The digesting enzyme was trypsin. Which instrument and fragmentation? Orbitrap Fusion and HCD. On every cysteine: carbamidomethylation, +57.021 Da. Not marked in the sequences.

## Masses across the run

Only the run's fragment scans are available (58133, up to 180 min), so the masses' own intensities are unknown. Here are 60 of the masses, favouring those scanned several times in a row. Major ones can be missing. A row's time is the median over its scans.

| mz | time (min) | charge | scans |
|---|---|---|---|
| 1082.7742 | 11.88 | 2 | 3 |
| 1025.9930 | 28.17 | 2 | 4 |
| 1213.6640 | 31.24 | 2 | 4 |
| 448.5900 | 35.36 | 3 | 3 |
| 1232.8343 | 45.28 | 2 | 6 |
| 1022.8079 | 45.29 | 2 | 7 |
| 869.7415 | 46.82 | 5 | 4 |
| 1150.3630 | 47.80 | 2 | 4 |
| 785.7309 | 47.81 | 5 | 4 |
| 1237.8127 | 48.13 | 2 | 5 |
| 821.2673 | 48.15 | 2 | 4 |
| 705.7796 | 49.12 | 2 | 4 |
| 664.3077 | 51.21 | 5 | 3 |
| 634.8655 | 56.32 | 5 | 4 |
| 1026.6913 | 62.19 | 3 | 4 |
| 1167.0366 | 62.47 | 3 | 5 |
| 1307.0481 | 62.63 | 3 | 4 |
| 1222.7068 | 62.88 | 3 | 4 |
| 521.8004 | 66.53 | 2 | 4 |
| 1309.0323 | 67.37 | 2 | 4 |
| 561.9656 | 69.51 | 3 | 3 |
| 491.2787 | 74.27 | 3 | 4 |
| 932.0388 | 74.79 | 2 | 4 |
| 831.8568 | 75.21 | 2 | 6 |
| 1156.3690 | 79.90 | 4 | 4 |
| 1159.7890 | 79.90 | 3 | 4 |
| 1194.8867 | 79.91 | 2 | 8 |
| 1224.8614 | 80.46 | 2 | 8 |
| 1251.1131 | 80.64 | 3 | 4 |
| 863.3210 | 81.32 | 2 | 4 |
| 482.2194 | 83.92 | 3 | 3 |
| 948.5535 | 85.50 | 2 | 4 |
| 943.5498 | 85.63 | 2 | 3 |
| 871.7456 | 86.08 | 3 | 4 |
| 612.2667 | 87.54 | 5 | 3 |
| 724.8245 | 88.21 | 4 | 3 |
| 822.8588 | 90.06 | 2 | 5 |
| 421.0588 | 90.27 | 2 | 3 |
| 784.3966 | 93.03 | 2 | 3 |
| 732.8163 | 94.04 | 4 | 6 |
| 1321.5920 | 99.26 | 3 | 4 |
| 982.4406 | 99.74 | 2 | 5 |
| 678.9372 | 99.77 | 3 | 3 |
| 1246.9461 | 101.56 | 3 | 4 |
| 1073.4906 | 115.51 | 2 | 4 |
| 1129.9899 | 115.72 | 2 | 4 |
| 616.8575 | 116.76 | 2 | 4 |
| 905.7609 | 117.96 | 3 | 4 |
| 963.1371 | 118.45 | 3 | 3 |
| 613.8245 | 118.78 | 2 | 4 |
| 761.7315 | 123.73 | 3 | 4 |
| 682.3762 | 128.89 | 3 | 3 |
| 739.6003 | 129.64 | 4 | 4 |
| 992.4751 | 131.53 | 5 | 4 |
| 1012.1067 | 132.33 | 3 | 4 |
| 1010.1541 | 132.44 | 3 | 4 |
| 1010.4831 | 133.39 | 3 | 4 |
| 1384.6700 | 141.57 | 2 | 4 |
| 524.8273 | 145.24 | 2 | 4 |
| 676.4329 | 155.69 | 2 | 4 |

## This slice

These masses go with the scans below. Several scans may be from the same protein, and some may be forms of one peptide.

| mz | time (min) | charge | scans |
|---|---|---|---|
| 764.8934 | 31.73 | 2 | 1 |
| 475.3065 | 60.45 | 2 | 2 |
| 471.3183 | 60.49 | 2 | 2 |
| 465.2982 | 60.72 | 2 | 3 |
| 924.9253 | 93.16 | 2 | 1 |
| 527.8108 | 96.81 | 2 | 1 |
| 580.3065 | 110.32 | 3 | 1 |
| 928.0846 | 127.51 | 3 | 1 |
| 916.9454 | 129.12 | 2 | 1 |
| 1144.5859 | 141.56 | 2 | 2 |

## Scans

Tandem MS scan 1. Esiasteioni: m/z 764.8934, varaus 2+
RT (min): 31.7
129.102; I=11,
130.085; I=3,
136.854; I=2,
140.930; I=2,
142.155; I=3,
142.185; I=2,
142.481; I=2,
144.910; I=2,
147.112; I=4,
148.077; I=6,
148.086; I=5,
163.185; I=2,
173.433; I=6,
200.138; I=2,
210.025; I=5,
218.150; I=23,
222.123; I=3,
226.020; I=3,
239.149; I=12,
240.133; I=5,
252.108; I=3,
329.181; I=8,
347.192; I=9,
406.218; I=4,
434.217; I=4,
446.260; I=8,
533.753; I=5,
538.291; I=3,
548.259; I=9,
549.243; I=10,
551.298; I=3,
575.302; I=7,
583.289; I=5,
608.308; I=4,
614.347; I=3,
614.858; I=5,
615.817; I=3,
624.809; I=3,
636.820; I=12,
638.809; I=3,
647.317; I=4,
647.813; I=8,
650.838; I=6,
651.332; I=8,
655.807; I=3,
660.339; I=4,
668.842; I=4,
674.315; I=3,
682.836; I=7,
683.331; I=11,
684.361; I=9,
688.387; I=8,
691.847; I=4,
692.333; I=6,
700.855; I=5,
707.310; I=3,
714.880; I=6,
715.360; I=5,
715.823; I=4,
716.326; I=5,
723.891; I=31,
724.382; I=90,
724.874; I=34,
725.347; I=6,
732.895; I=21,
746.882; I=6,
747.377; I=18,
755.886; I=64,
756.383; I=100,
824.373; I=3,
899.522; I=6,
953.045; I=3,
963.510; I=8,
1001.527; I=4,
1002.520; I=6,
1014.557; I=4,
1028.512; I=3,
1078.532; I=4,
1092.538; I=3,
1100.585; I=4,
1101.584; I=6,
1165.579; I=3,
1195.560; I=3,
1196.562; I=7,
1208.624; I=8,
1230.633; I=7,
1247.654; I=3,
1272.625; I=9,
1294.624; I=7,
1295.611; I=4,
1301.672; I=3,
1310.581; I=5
Rank 1: QKGHDM[Oxidation]KIEVEAK - confident, 99%
Annotation: 129.102 -> y_1-H2O+, 130.085 -> y_1-NH3+, 147.112 -> y_1+, 200.138 -> y_2-H2O+, 218.150 -> y_2+, 239.149 -> b_2-H2O+, 240.133 -> b_2-NH3+, 329.181 -> y_3-H2O+, 347.192 -> y_3+, 434.217 -> b_4-NH3+, 446.260 -> y_4+, 533.753 -> b_9-NH3++, 548.259 -> b_5-H2O+, 549.243 -> b_5-NH3+, 575.302 -> y_5+, 583.289 -> b_10-NH3++, 608.308 -> y_10++, 636.820 -> y_11++, 647.317 -> b_11-H2O++, 647.813 -> b_11-NH3++, 682.836 -> b_12-H2O++, 683.331 -> b_12-NH3++, 688.387 -> y_6+, 691.847 -> b_12++, 700.855 -> y_12++, 732.895 -> p-CH4SO++, 755.886 -> p-H2O++, 756.383 -> p-NH3++, 824.373 -> b_7-NH3+, 899.522 -> y_8-CH4SO+, 963.510 -> y_8+, 1078.532 -> y_9+, 1165.579 -> b_10-NH3+, 1208.624 -> y_11-CH4SO+, 1272.625 -> y_11+

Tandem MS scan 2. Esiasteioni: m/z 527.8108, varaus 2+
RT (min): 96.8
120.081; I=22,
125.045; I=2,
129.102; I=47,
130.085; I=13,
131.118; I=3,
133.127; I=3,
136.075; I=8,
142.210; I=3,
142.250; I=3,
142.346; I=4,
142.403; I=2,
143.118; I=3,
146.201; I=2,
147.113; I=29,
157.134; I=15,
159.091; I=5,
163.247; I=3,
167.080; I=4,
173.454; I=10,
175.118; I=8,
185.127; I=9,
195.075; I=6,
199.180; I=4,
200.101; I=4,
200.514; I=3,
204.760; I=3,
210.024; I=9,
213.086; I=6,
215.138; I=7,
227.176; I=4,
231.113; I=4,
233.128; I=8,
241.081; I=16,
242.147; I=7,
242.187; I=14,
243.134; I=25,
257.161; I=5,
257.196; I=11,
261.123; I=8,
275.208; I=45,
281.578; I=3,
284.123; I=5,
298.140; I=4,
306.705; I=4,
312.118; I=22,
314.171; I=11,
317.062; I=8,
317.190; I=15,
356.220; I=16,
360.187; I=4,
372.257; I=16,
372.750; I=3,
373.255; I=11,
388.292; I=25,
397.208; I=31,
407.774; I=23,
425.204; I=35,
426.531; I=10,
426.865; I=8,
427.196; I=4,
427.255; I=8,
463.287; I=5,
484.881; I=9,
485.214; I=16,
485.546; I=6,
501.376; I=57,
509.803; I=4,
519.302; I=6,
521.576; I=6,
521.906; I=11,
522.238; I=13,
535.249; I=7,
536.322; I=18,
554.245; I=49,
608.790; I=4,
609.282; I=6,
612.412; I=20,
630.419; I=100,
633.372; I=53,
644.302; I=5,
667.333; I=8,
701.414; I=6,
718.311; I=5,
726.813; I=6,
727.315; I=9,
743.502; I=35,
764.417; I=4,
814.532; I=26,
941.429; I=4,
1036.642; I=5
Rank 1: [Gln->pyro-Glu]-QEALELIKK - confident, 99%
Annotation: 129.102 -> y_1-H2O+, 130.085 -> y_1-NH3+, 147.113 -> y_1+, 157.134 -> int AL-CO, 185.127 -> int AL, 199.180 -> int LI-CO, 213.086 -> a_2+, 215.138 -> int LE-CO, 227.176 -> int LI, 241.081 -> b_2+, 242.187 -> int IK, 243.134 -> int LE, 257.196 -> y_2-H2O+, 275.208 -> y_2+, 284.123 -> a_3+, 306.705 -> y_5-H2O++, 312.118 -> b_3+, 314.171 -> int EAL, 356.220 -> int LEL, 372.257 -> y_6++, 388.292 -> y_3+, 397.208 -> a_4+, 407.774 -> y_7++, 425.204 -> b_4+, 427.255 -> int ALEL, 463.287 -> y_8-H2O++, 501.376 -> y_4+, 519.302 -> p-NH3++, 554.245 -> b_5+, 612.412 -> y_5-H2O+, 630.419 -> y_5+, 667.333 -> b_6+, 743.502 -> y_6+, 814.532 -> y_7+
Probable second peptide in the scan: EKDRDPEAQFEMPYVVR [z=4] - 175.118 -> y_1+, 373.255 -> y_3+, 536.322 -> y_4+, 633.372 -> y_5+, 644.302 -> b_5+, 764.417 -> y_6+, 941.429 -> b_8+

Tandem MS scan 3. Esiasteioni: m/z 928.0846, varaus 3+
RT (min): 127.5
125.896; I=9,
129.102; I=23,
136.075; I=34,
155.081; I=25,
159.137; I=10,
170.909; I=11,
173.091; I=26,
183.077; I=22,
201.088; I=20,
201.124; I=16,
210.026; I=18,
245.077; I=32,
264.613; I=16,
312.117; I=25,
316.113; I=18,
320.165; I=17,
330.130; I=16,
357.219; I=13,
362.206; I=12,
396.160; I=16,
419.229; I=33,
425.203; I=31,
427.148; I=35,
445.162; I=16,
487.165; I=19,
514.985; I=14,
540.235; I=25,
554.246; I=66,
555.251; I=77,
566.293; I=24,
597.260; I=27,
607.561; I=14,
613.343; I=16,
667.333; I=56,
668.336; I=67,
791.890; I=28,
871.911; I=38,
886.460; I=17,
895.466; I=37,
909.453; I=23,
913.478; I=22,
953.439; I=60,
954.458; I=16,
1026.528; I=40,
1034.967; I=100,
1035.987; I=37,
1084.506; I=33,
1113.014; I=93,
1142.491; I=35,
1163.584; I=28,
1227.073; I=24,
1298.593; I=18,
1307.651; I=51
Rank 1: EAEDLGVYYCFQGSHVPYTFGGGTK - confident, 99%
Annotation: 129.102 -> y_1-H2O+, 136.075 -> immonium Y, 173.091 -> a_2+, 183.077 -> b_2-H2O+, 201.088 -> b_2+, 245.077 -> int ED, 312.117 -> b_3-H2O+, 316.113 -> int AED, 330.130 -> b_3+, 362.206 -> y_4+, 419.229 -> y_5+, 427.148 -> b_4-H2O+, 445.162 -> b_4+, 487.165 -> int YYC, 540.235 -> b_5-H2O+, 566.293 -> y_6+, 597.260 -> b_6-H2O+, 667.333 -> y_7+, 791.890 -> y_15++, 871.911 -> y_16++, 909.453 -> y_9-H2O+, 953.439 -> y_17++, 1026.528 -> y_10+, 1034.967 -> y_18++, 1084.506 -> y_19++, 1113.014 -> y_20++, 1163.584 -> y_11+, 1227.073 -> y_22++, 1307.651 -> y_13+

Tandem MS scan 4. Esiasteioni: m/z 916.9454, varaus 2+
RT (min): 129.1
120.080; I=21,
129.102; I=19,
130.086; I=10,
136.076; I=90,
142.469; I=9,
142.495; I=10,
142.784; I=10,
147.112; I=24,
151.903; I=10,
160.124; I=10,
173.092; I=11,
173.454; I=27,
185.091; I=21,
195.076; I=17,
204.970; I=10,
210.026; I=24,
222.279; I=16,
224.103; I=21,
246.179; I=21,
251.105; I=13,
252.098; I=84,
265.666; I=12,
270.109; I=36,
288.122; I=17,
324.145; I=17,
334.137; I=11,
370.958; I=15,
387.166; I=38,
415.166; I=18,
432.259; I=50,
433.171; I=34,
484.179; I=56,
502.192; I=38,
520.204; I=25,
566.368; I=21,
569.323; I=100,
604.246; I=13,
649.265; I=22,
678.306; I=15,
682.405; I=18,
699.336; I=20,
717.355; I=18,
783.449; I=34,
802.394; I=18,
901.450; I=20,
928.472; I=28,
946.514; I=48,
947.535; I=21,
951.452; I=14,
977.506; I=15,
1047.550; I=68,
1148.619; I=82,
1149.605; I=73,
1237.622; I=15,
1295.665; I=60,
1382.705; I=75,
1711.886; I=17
Rank 1: TSGYTFTEYTIHWVK - confident, 98%
Annotation: 120.080 -> immonium F, 129.102 -> y_1-H2O+, 130.086 -> y_1-NH3+, 136.076 -> immonium Y, 147.112 -> y_1+, 246.179 -> y_2+, 432.259 -> y_3+, 569.323 -> y_4+, 682.405 -> y_5+, 783.449 -> y_6+, 946.514 -> y_7+

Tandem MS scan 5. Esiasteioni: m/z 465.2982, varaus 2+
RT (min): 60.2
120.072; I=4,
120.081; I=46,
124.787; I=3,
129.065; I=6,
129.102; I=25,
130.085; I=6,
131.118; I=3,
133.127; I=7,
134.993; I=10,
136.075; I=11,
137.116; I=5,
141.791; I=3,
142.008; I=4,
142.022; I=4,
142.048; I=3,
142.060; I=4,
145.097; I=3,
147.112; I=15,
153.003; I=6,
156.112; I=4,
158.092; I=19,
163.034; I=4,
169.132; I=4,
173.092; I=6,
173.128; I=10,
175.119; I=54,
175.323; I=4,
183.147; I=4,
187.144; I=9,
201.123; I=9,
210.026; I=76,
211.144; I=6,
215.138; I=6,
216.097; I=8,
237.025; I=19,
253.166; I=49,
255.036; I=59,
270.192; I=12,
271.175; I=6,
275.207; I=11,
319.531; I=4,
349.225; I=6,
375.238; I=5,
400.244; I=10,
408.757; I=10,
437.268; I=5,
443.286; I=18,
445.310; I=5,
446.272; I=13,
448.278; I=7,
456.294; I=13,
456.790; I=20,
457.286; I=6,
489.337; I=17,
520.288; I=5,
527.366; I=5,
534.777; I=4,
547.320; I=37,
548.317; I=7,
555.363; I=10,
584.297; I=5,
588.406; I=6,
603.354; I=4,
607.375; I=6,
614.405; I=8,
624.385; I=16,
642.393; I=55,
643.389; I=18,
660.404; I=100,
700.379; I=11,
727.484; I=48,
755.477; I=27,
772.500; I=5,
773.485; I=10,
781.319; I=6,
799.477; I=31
Rank 1: LRLTASLR - confident, 99%
Annotation: 145.097 -> int TA-CO, 158.092 -> y_1-NH3+, 173.092 -> int TA, 173.128 -> int SL-CO, 175.119 -> y_1+, 187.144 -> int LT-CO, 201.123 -> int SL, 215.138 -> int LT, 253.166 -> b_2-NH3+, 270.192 -> b_2+, 271.175 -> y_2-NH3+, 375.238 -> y_3+, 400.244 -> y_7-NH3++, 408.757 -> y_7++, 446.272 -> y_4+, 456.294 -> p-H2O++, 456.790 -> p-NH3++, 527.366 -> a_5+, 547.320 -> y_5+, 555.363 -> b_5+, 624.385 -> b_6-H2O+, 642.393 -> b_6+, 660.404 -> y_6+, 727.484 -> a_7+, 755.477 -> b_7+, 799.477 -> y_7-NH3+

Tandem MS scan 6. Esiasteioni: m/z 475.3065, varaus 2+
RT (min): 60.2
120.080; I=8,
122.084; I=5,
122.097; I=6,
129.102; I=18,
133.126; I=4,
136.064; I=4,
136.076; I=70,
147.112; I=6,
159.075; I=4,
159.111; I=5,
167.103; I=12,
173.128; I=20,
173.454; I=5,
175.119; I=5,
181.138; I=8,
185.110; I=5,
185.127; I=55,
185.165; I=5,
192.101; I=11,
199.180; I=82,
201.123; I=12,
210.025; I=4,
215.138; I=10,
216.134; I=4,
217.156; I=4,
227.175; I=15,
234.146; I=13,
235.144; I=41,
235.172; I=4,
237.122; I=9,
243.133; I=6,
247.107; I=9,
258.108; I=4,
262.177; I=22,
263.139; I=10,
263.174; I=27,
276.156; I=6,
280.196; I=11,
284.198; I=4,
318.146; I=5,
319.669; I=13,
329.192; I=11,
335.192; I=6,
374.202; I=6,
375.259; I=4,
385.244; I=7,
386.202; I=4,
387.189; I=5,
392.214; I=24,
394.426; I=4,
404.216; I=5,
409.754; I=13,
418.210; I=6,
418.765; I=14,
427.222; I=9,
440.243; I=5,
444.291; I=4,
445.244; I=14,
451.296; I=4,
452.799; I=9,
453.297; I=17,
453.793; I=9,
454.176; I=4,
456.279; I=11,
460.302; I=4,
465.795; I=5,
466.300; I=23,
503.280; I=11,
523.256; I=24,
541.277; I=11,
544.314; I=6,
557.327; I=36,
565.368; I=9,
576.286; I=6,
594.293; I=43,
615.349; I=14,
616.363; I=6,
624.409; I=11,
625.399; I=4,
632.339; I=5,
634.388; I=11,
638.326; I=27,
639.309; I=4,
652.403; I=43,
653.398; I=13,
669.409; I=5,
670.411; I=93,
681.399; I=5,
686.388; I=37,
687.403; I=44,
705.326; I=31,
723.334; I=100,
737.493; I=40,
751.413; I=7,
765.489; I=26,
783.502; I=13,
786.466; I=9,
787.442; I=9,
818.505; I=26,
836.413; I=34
Rank 1: LR[Label:13C(6)15N(4)]LTASLR[Label:13C(6)15N(4)] - confident, 99%
Annotation: 185.127 -> y_1+, 263.174 -> b_2-NH3+, 280.196 -> b_2+, 385.244 -> y_3+, 409.754 -> y_7-H2O++, 418.765 -> y_7++, 456.279 -> y_4+, 466.300 -> p-H2O++, 557.327 -> y_5+, 565.368 -> b_5+, 624.409 -> a_6+, 634.388 -> b_6-H2O+, 652.403 -> b_6+, 670.411 -> y_6+, 737.493 -> a_7+, 765.489 -> b_7+, 818.505 -> y_7-H2O+

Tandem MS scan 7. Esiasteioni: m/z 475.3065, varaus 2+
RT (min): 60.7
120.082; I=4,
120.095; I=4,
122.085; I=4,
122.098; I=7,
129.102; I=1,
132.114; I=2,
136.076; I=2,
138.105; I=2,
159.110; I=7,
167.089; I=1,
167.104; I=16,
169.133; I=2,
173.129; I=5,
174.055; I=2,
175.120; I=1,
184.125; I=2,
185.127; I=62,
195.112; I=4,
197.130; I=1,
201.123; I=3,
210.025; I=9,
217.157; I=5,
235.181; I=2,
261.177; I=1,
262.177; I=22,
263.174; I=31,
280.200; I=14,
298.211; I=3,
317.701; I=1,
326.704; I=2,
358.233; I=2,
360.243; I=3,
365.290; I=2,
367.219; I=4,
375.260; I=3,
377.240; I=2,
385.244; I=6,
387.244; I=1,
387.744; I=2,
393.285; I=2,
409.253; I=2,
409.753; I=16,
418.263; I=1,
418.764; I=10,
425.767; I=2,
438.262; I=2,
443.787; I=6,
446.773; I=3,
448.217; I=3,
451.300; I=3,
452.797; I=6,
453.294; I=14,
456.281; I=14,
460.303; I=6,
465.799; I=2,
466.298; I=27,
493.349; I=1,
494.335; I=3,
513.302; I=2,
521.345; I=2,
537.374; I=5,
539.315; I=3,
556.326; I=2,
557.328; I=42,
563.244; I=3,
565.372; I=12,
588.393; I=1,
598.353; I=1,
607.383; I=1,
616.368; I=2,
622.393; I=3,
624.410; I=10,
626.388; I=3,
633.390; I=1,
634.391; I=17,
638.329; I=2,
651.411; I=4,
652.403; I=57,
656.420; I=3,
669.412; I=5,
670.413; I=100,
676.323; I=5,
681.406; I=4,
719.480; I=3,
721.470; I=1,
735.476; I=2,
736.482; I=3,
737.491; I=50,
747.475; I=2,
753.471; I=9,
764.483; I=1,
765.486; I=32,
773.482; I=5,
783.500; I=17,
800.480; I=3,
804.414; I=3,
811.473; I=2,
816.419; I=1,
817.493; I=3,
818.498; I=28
Same precursor as scan 6. Shared peaks include that scan's b_6+, b_7+, y_1+, y_3+, y_4+, y_5+, y_6+ and y_7++.
Rank 1: LR[Label:13C(6)15N(4)]LTASLR[Label:13C(6)15N(4)] - confident, 99%
Annotation: 173.129 -> int SL-CO, 185.127 -> y_1+, 201.123 -> int SL, 263.174 -> b_2-NH3+, 280.200 -> b_2+, 298.211 -> y_2+, 317.701 -> b_6-H2O++, 326.704 -> b_6++, 365.290 -> a_3+, 385.244 -> y_3+, 393.285 -> b_3+, 418.764 -> y_7++, 456.281 -> y_4+, 466.298 -> p-H2O++, 494.335 -> b_4+, 537.374 -> a_5+, 539.315 -> y_5-H2O+, 557.328 -> y_5+, 565.372 -> b_5+, 624.410 -> a_6+, 634.391 -> b_6-H2O+, 652.403 -> b_6+, 670.413 -> y_6+, 737.491 -> a_7+, 747.475 -> b_7-H2O+, 765.486 -> b_7+

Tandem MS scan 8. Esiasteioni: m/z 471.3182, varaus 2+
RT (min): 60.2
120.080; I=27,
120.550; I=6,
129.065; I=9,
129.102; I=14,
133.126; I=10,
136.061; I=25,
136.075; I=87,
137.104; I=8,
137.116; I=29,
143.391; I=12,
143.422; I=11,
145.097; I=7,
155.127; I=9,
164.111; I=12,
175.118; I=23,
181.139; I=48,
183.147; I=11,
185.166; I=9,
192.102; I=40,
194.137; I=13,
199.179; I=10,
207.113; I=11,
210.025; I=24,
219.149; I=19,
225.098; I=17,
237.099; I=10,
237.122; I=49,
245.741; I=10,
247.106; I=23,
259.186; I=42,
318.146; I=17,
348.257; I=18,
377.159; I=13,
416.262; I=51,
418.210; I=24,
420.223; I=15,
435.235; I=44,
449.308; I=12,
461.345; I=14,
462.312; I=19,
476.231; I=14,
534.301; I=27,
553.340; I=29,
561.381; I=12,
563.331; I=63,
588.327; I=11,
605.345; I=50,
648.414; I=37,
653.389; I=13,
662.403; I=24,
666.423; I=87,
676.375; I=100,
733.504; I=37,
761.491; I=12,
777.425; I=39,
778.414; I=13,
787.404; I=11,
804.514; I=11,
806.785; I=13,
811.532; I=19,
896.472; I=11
Rank 1: LR[Label:13C(6)]LTASLR[Label:13C(6)] - confident, 99%
Annotation: 164.111 -> y_1-NH3+, 181.139 -> y_1+, 259.186 -> b_2-NH3+, 462.312 -> p-H2O++, 553.340 -> y_5+, 561.381 -> b_5+, 648.414 -> b_6+, 666.423 -> y_6+, 733.504 -> a_7+, 761.491 -> b_7+

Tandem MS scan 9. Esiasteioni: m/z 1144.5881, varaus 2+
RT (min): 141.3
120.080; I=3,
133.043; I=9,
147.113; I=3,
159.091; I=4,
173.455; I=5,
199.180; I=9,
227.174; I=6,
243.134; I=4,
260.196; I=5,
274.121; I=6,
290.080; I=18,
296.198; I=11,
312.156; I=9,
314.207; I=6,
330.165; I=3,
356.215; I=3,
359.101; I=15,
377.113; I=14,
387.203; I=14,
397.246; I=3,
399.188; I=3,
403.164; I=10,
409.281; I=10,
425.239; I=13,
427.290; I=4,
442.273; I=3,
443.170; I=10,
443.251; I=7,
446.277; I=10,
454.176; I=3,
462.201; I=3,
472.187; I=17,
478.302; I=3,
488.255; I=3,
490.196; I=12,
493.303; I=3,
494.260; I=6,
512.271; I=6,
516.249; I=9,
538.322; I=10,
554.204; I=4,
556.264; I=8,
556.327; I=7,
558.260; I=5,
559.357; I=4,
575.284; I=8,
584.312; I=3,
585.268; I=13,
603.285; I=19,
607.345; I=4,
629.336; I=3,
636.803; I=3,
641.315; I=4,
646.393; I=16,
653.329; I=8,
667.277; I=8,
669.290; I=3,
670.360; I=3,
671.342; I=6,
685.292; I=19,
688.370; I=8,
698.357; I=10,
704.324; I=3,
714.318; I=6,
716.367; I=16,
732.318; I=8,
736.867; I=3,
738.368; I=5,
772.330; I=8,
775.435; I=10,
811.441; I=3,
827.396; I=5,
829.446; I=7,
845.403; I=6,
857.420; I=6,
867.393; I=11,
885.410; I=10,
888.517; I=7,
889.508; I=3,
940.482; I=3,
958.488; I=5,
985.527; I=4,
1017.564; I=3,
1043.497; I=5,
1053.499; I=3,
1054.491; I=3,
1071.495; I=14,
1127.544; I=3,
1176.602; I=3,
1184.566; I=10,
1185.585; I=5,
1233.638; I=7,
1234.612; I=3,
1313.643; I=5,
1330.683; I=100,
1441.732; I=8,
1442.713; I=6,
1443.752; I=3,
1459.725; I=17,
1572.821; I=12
Rank 1: LLCESLLEPGCQLESLWIK - confident, 99%
Annotation: 133.043 -> immonium C(cam), 147.113 -> y_1+, 159.091 -> immonium W, 199.180 -> a_2+, 227.174 -> b_2+, 243.134 -> int LE, 260.196 -> y_2+, 274.121 -> int LC, 290.080 -> int CE, 296.198 -> int SLL-H2O, 312.156 -> int ESL-H2O, 314.207 -> int SLL, 330.165 -> int ESL, 359.101 -> int CES-H2O, 377.113 -> int CES, 387.203 -> b_3+, 403.164 -> int LCE, 443.170 -> int PGCQ, 443.251 -> int ESLL, 446.277 -> y_3+, 488.255 -> a_4+, 490.196 -> int LCES, 516.249 -> b_4+, 559.357 -> y_4+, 575.284 -> a_5+, 585.268 -> b_5-H2O+, 603.285 -> b_5+, 646.393 -> y_5+, 688.370 -> a_6+, 698.357 -> b_6-H2O+, 716.367 -> b_6+, 775.435 -> y_6+, 811.441 -> b_7-H2O+, 829.446 -> b_7+, 888.517 -> y_7+, 940.482 -> b_8-H2O+, 958.488 -> b_8+, 1176.602 -> y_9+, 1233.638 -> y_10+, 1313.643 -> y_11-NH3+, 1330.683 -> y_11+, 1441.732 -> y_12-H2O+, 1442.713 -> y_12-NH3+, 1459.725 -> y_12+, 1572.821 -> y_13+

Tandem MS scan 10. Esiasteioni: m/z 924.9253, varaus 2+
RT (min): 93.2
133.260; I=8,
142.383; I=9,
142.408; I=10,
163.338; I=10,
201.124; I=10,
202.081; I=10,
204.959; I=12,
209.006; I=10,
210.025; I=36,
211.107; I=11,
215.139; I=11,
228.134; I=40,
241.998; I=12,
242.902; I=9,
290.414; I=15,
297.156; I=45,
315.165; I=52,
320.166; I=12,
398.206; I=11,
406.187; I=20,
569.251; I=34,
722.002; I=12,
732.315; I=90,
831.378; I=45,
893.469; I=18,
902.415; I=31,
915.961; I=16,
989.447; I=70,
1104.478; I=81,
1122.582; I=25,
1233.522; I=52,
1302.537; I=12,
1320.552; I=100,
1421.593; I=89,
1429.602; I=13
Rank 1: LSNLTSEDSAVYYCAR - confident, 99%
Annotation: 201.124 -> b_2+, 202.081 -> int SN, 215.139 -> int LT, 228.134 -> int NL, 297.156 -> b_3-H2O+, 315.165 -> b_3+, 406.187 -> y_3+, 569.251 -> y_4+, 732.315 -> y_5+, 831.378 -> y_6+, 902.415 -> y_7+, 989.447 -> y_8+, 1104.478 -> y_9+, 1233.522 -> y_10+, 1302.537 -> y_11-H2O+, 1320.552 -> y_11+, 1421.593 -> y_12+

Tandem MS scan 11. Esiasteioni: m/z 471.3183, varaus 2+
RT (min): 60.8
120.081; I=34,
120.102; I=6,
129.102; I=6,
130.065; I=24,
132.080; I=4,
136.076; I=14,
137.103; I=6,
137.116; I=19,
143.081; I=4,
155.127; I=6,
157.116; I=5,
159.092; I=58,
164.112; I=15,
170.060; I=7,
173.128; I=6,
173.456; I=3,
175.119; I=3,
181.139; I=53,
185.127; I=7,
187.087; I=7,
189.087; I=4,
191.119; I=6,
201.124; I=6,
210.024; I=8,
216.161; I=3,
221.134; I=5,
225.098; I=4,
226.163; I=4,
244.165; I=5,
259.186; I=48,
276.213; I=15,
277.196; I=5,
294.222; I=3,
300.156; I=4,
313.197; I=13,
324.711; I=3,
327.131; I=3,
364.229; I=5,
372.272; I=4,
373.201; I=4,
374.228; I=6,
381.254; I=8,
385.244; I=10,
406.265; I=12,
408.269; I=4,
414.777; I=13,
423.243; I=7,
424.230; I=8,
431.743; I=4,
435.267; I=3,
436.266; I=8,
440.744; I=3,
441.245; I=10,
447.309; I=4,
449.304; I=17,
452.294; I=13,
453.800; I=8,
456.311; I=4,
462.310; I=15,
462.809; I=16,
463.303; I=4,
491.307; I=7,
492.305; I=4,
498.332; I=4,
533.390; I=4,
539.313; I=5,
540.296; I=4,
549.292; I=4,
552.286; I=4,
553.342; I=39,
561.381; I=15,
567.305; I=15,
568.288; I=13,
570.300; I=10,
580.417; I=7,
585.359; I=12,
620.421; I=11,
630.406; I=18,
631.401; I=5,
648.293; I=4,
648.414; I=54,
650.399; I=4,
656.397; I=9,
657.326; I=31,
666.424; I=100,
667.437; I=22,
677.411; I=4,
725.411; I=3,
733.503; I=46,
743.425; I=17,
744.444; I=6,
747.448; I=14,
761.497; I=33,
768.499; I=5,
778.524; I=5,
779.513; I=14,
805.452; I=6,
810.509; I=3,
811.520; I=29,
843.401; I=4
Same precursor as scan 8. The peaks in common include scan 8's b_5+, b_6+, b_7+, y_1+, y_5+ and y_6+.
Rank 1: LR[Label:13C(6)]LTASLR[Label:13C(6)] - confident, 99%
Annotation: 164.112 -> y_1-NH3+, 173.128 -> int SL-CO, 181.139 -> y_1+, 201.124 -> int SL, 259.186 -> b_2-NH3+, 276.213 -> b_2+, 277.196 -> y_2-NH3+, 294.222 -> y_2+, 324.711 -> b_6++, 364.229 -> y_3-NH3+, 372.272 -> b_3-NH3+, 381.254 -> y_3+, 406.265 -> y_7-NH3++, 414.777 -> y_7++, 435.267 -> y_4-NH3+, 452.294 -> y_4+, 462.310 -> p-H2O++, 462.809 -> p-NH3++, 533.390 -> a_5+, 553.342 -> y_5+, 561.381 -> b_5+, 620.421 -> a_6+, 630.406 -> b_6-H2O+, 648.414 -> b_6+, 666.424 -> y_6+, 733.503 -> a_7+, 761.497 -> b_7+, 811.520 -> y_7-NH3+

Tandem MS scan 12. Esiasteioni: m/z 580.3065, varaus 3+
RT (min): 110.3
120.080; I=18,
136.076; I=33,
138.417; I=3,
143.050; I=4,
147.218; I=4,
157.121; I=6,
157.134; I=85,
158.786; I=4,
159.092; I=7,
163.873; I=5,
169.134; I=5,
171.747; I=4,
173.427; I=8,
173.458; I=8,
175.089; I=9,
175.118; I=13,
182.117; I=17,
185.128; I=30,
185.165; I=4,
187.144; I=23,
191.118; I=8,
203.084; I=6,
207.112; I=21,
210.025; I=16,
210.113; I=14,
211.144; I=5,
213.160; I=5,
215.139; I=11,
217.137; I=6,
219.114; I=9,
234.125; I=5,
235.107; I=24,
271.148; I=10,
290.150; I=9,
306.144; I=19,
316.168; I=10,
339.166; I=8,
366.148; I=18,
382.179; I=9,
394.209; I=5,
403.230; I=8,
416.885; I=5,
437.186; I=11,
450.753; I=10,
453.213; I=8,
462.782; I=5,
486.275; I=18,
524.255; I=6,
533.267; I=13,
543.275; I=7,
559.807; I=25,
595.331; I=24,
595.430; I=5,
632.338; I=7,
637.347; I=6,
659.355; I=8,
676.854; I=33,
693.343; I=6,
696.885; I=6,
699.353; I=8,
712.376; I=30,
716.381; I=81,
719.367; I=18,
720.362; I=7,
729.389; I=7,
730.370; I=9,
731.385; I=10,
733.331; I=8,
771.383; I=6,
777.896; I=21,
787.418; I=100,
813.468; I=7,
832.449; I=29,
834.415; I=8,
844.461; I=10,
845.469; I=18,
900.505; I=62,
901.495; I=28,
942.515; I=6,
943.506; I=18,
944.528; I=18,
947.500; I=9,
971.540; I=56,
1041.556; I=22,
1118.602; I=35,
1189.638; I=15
Rank 1: ALMAYAFALAGNQNKR - confident, 99%
Annotation: 120.080 -> immonium F, 136.076 -> immonium Y, 157.134 -> a_2+, 175.089 -> int MA-CO, 175.118 -> y_1+, 185.128 -> b_2+, 191.118 -> int AF-CO, 203.084 -> int MA, 207.112 -> int AY-CO, 219.114 -> int AF, 235.107 -> int AY, 290.150 -> int AFA, 306.144 -> int AYA, 316.168 -> b_3+, 366.148 -> int MAY, 382.179 -> int YAF, 394.209 -> y_7++, 437.186 -> int MAYA, 450.753 -> y_8++, 453.213 -> int AYAF, 486.275 -> y_9++, 559.807 -> y_10++, 595.331 -> y_11++, 659.355 -> y_5+, 676.854 -> y_12++, 699.353 -> y_6-NH3+, 712.376 -> y_13++, 716.381 -> y_6+, 777.896 -> y_14++, 787.418 -> y_7+, 900.505 -> y_8+, 971.540 -> y_9+, 1118.602 -> y_10+, 1189.638 -> y_11+

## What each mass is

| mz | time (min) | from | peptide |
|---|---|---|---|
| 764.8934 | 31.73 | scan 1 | QKGHDM[Oxidation]KIEVEAK |
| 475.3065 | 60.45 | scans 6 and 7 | LR[Label:13C(6)15N(4)]LTASLR[Label:13C(6)15N(4)] |
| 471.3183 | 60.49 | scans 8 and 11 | LR[Label:13C(6)]LTASLR[Label:13C(6)] |
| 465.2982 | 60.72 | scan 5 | LRLTASLR |
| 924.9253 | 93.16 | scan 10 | LSNLTSEDSAVYYCAR |
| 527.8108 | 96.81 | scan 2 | [Gln->pyro-Glu]-QEALELIKK |
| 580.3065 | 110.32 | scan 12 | ALMAYAFALAGNQNKR |
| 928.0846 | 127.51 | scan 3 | EAEDLGVYYCFQGSHVPYTFGGGTK |
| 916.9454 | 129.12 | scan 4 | TSGYTFTEYTIHWVK |
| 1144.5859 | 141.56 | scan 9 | LLCESLLEPGCQLESLWIK |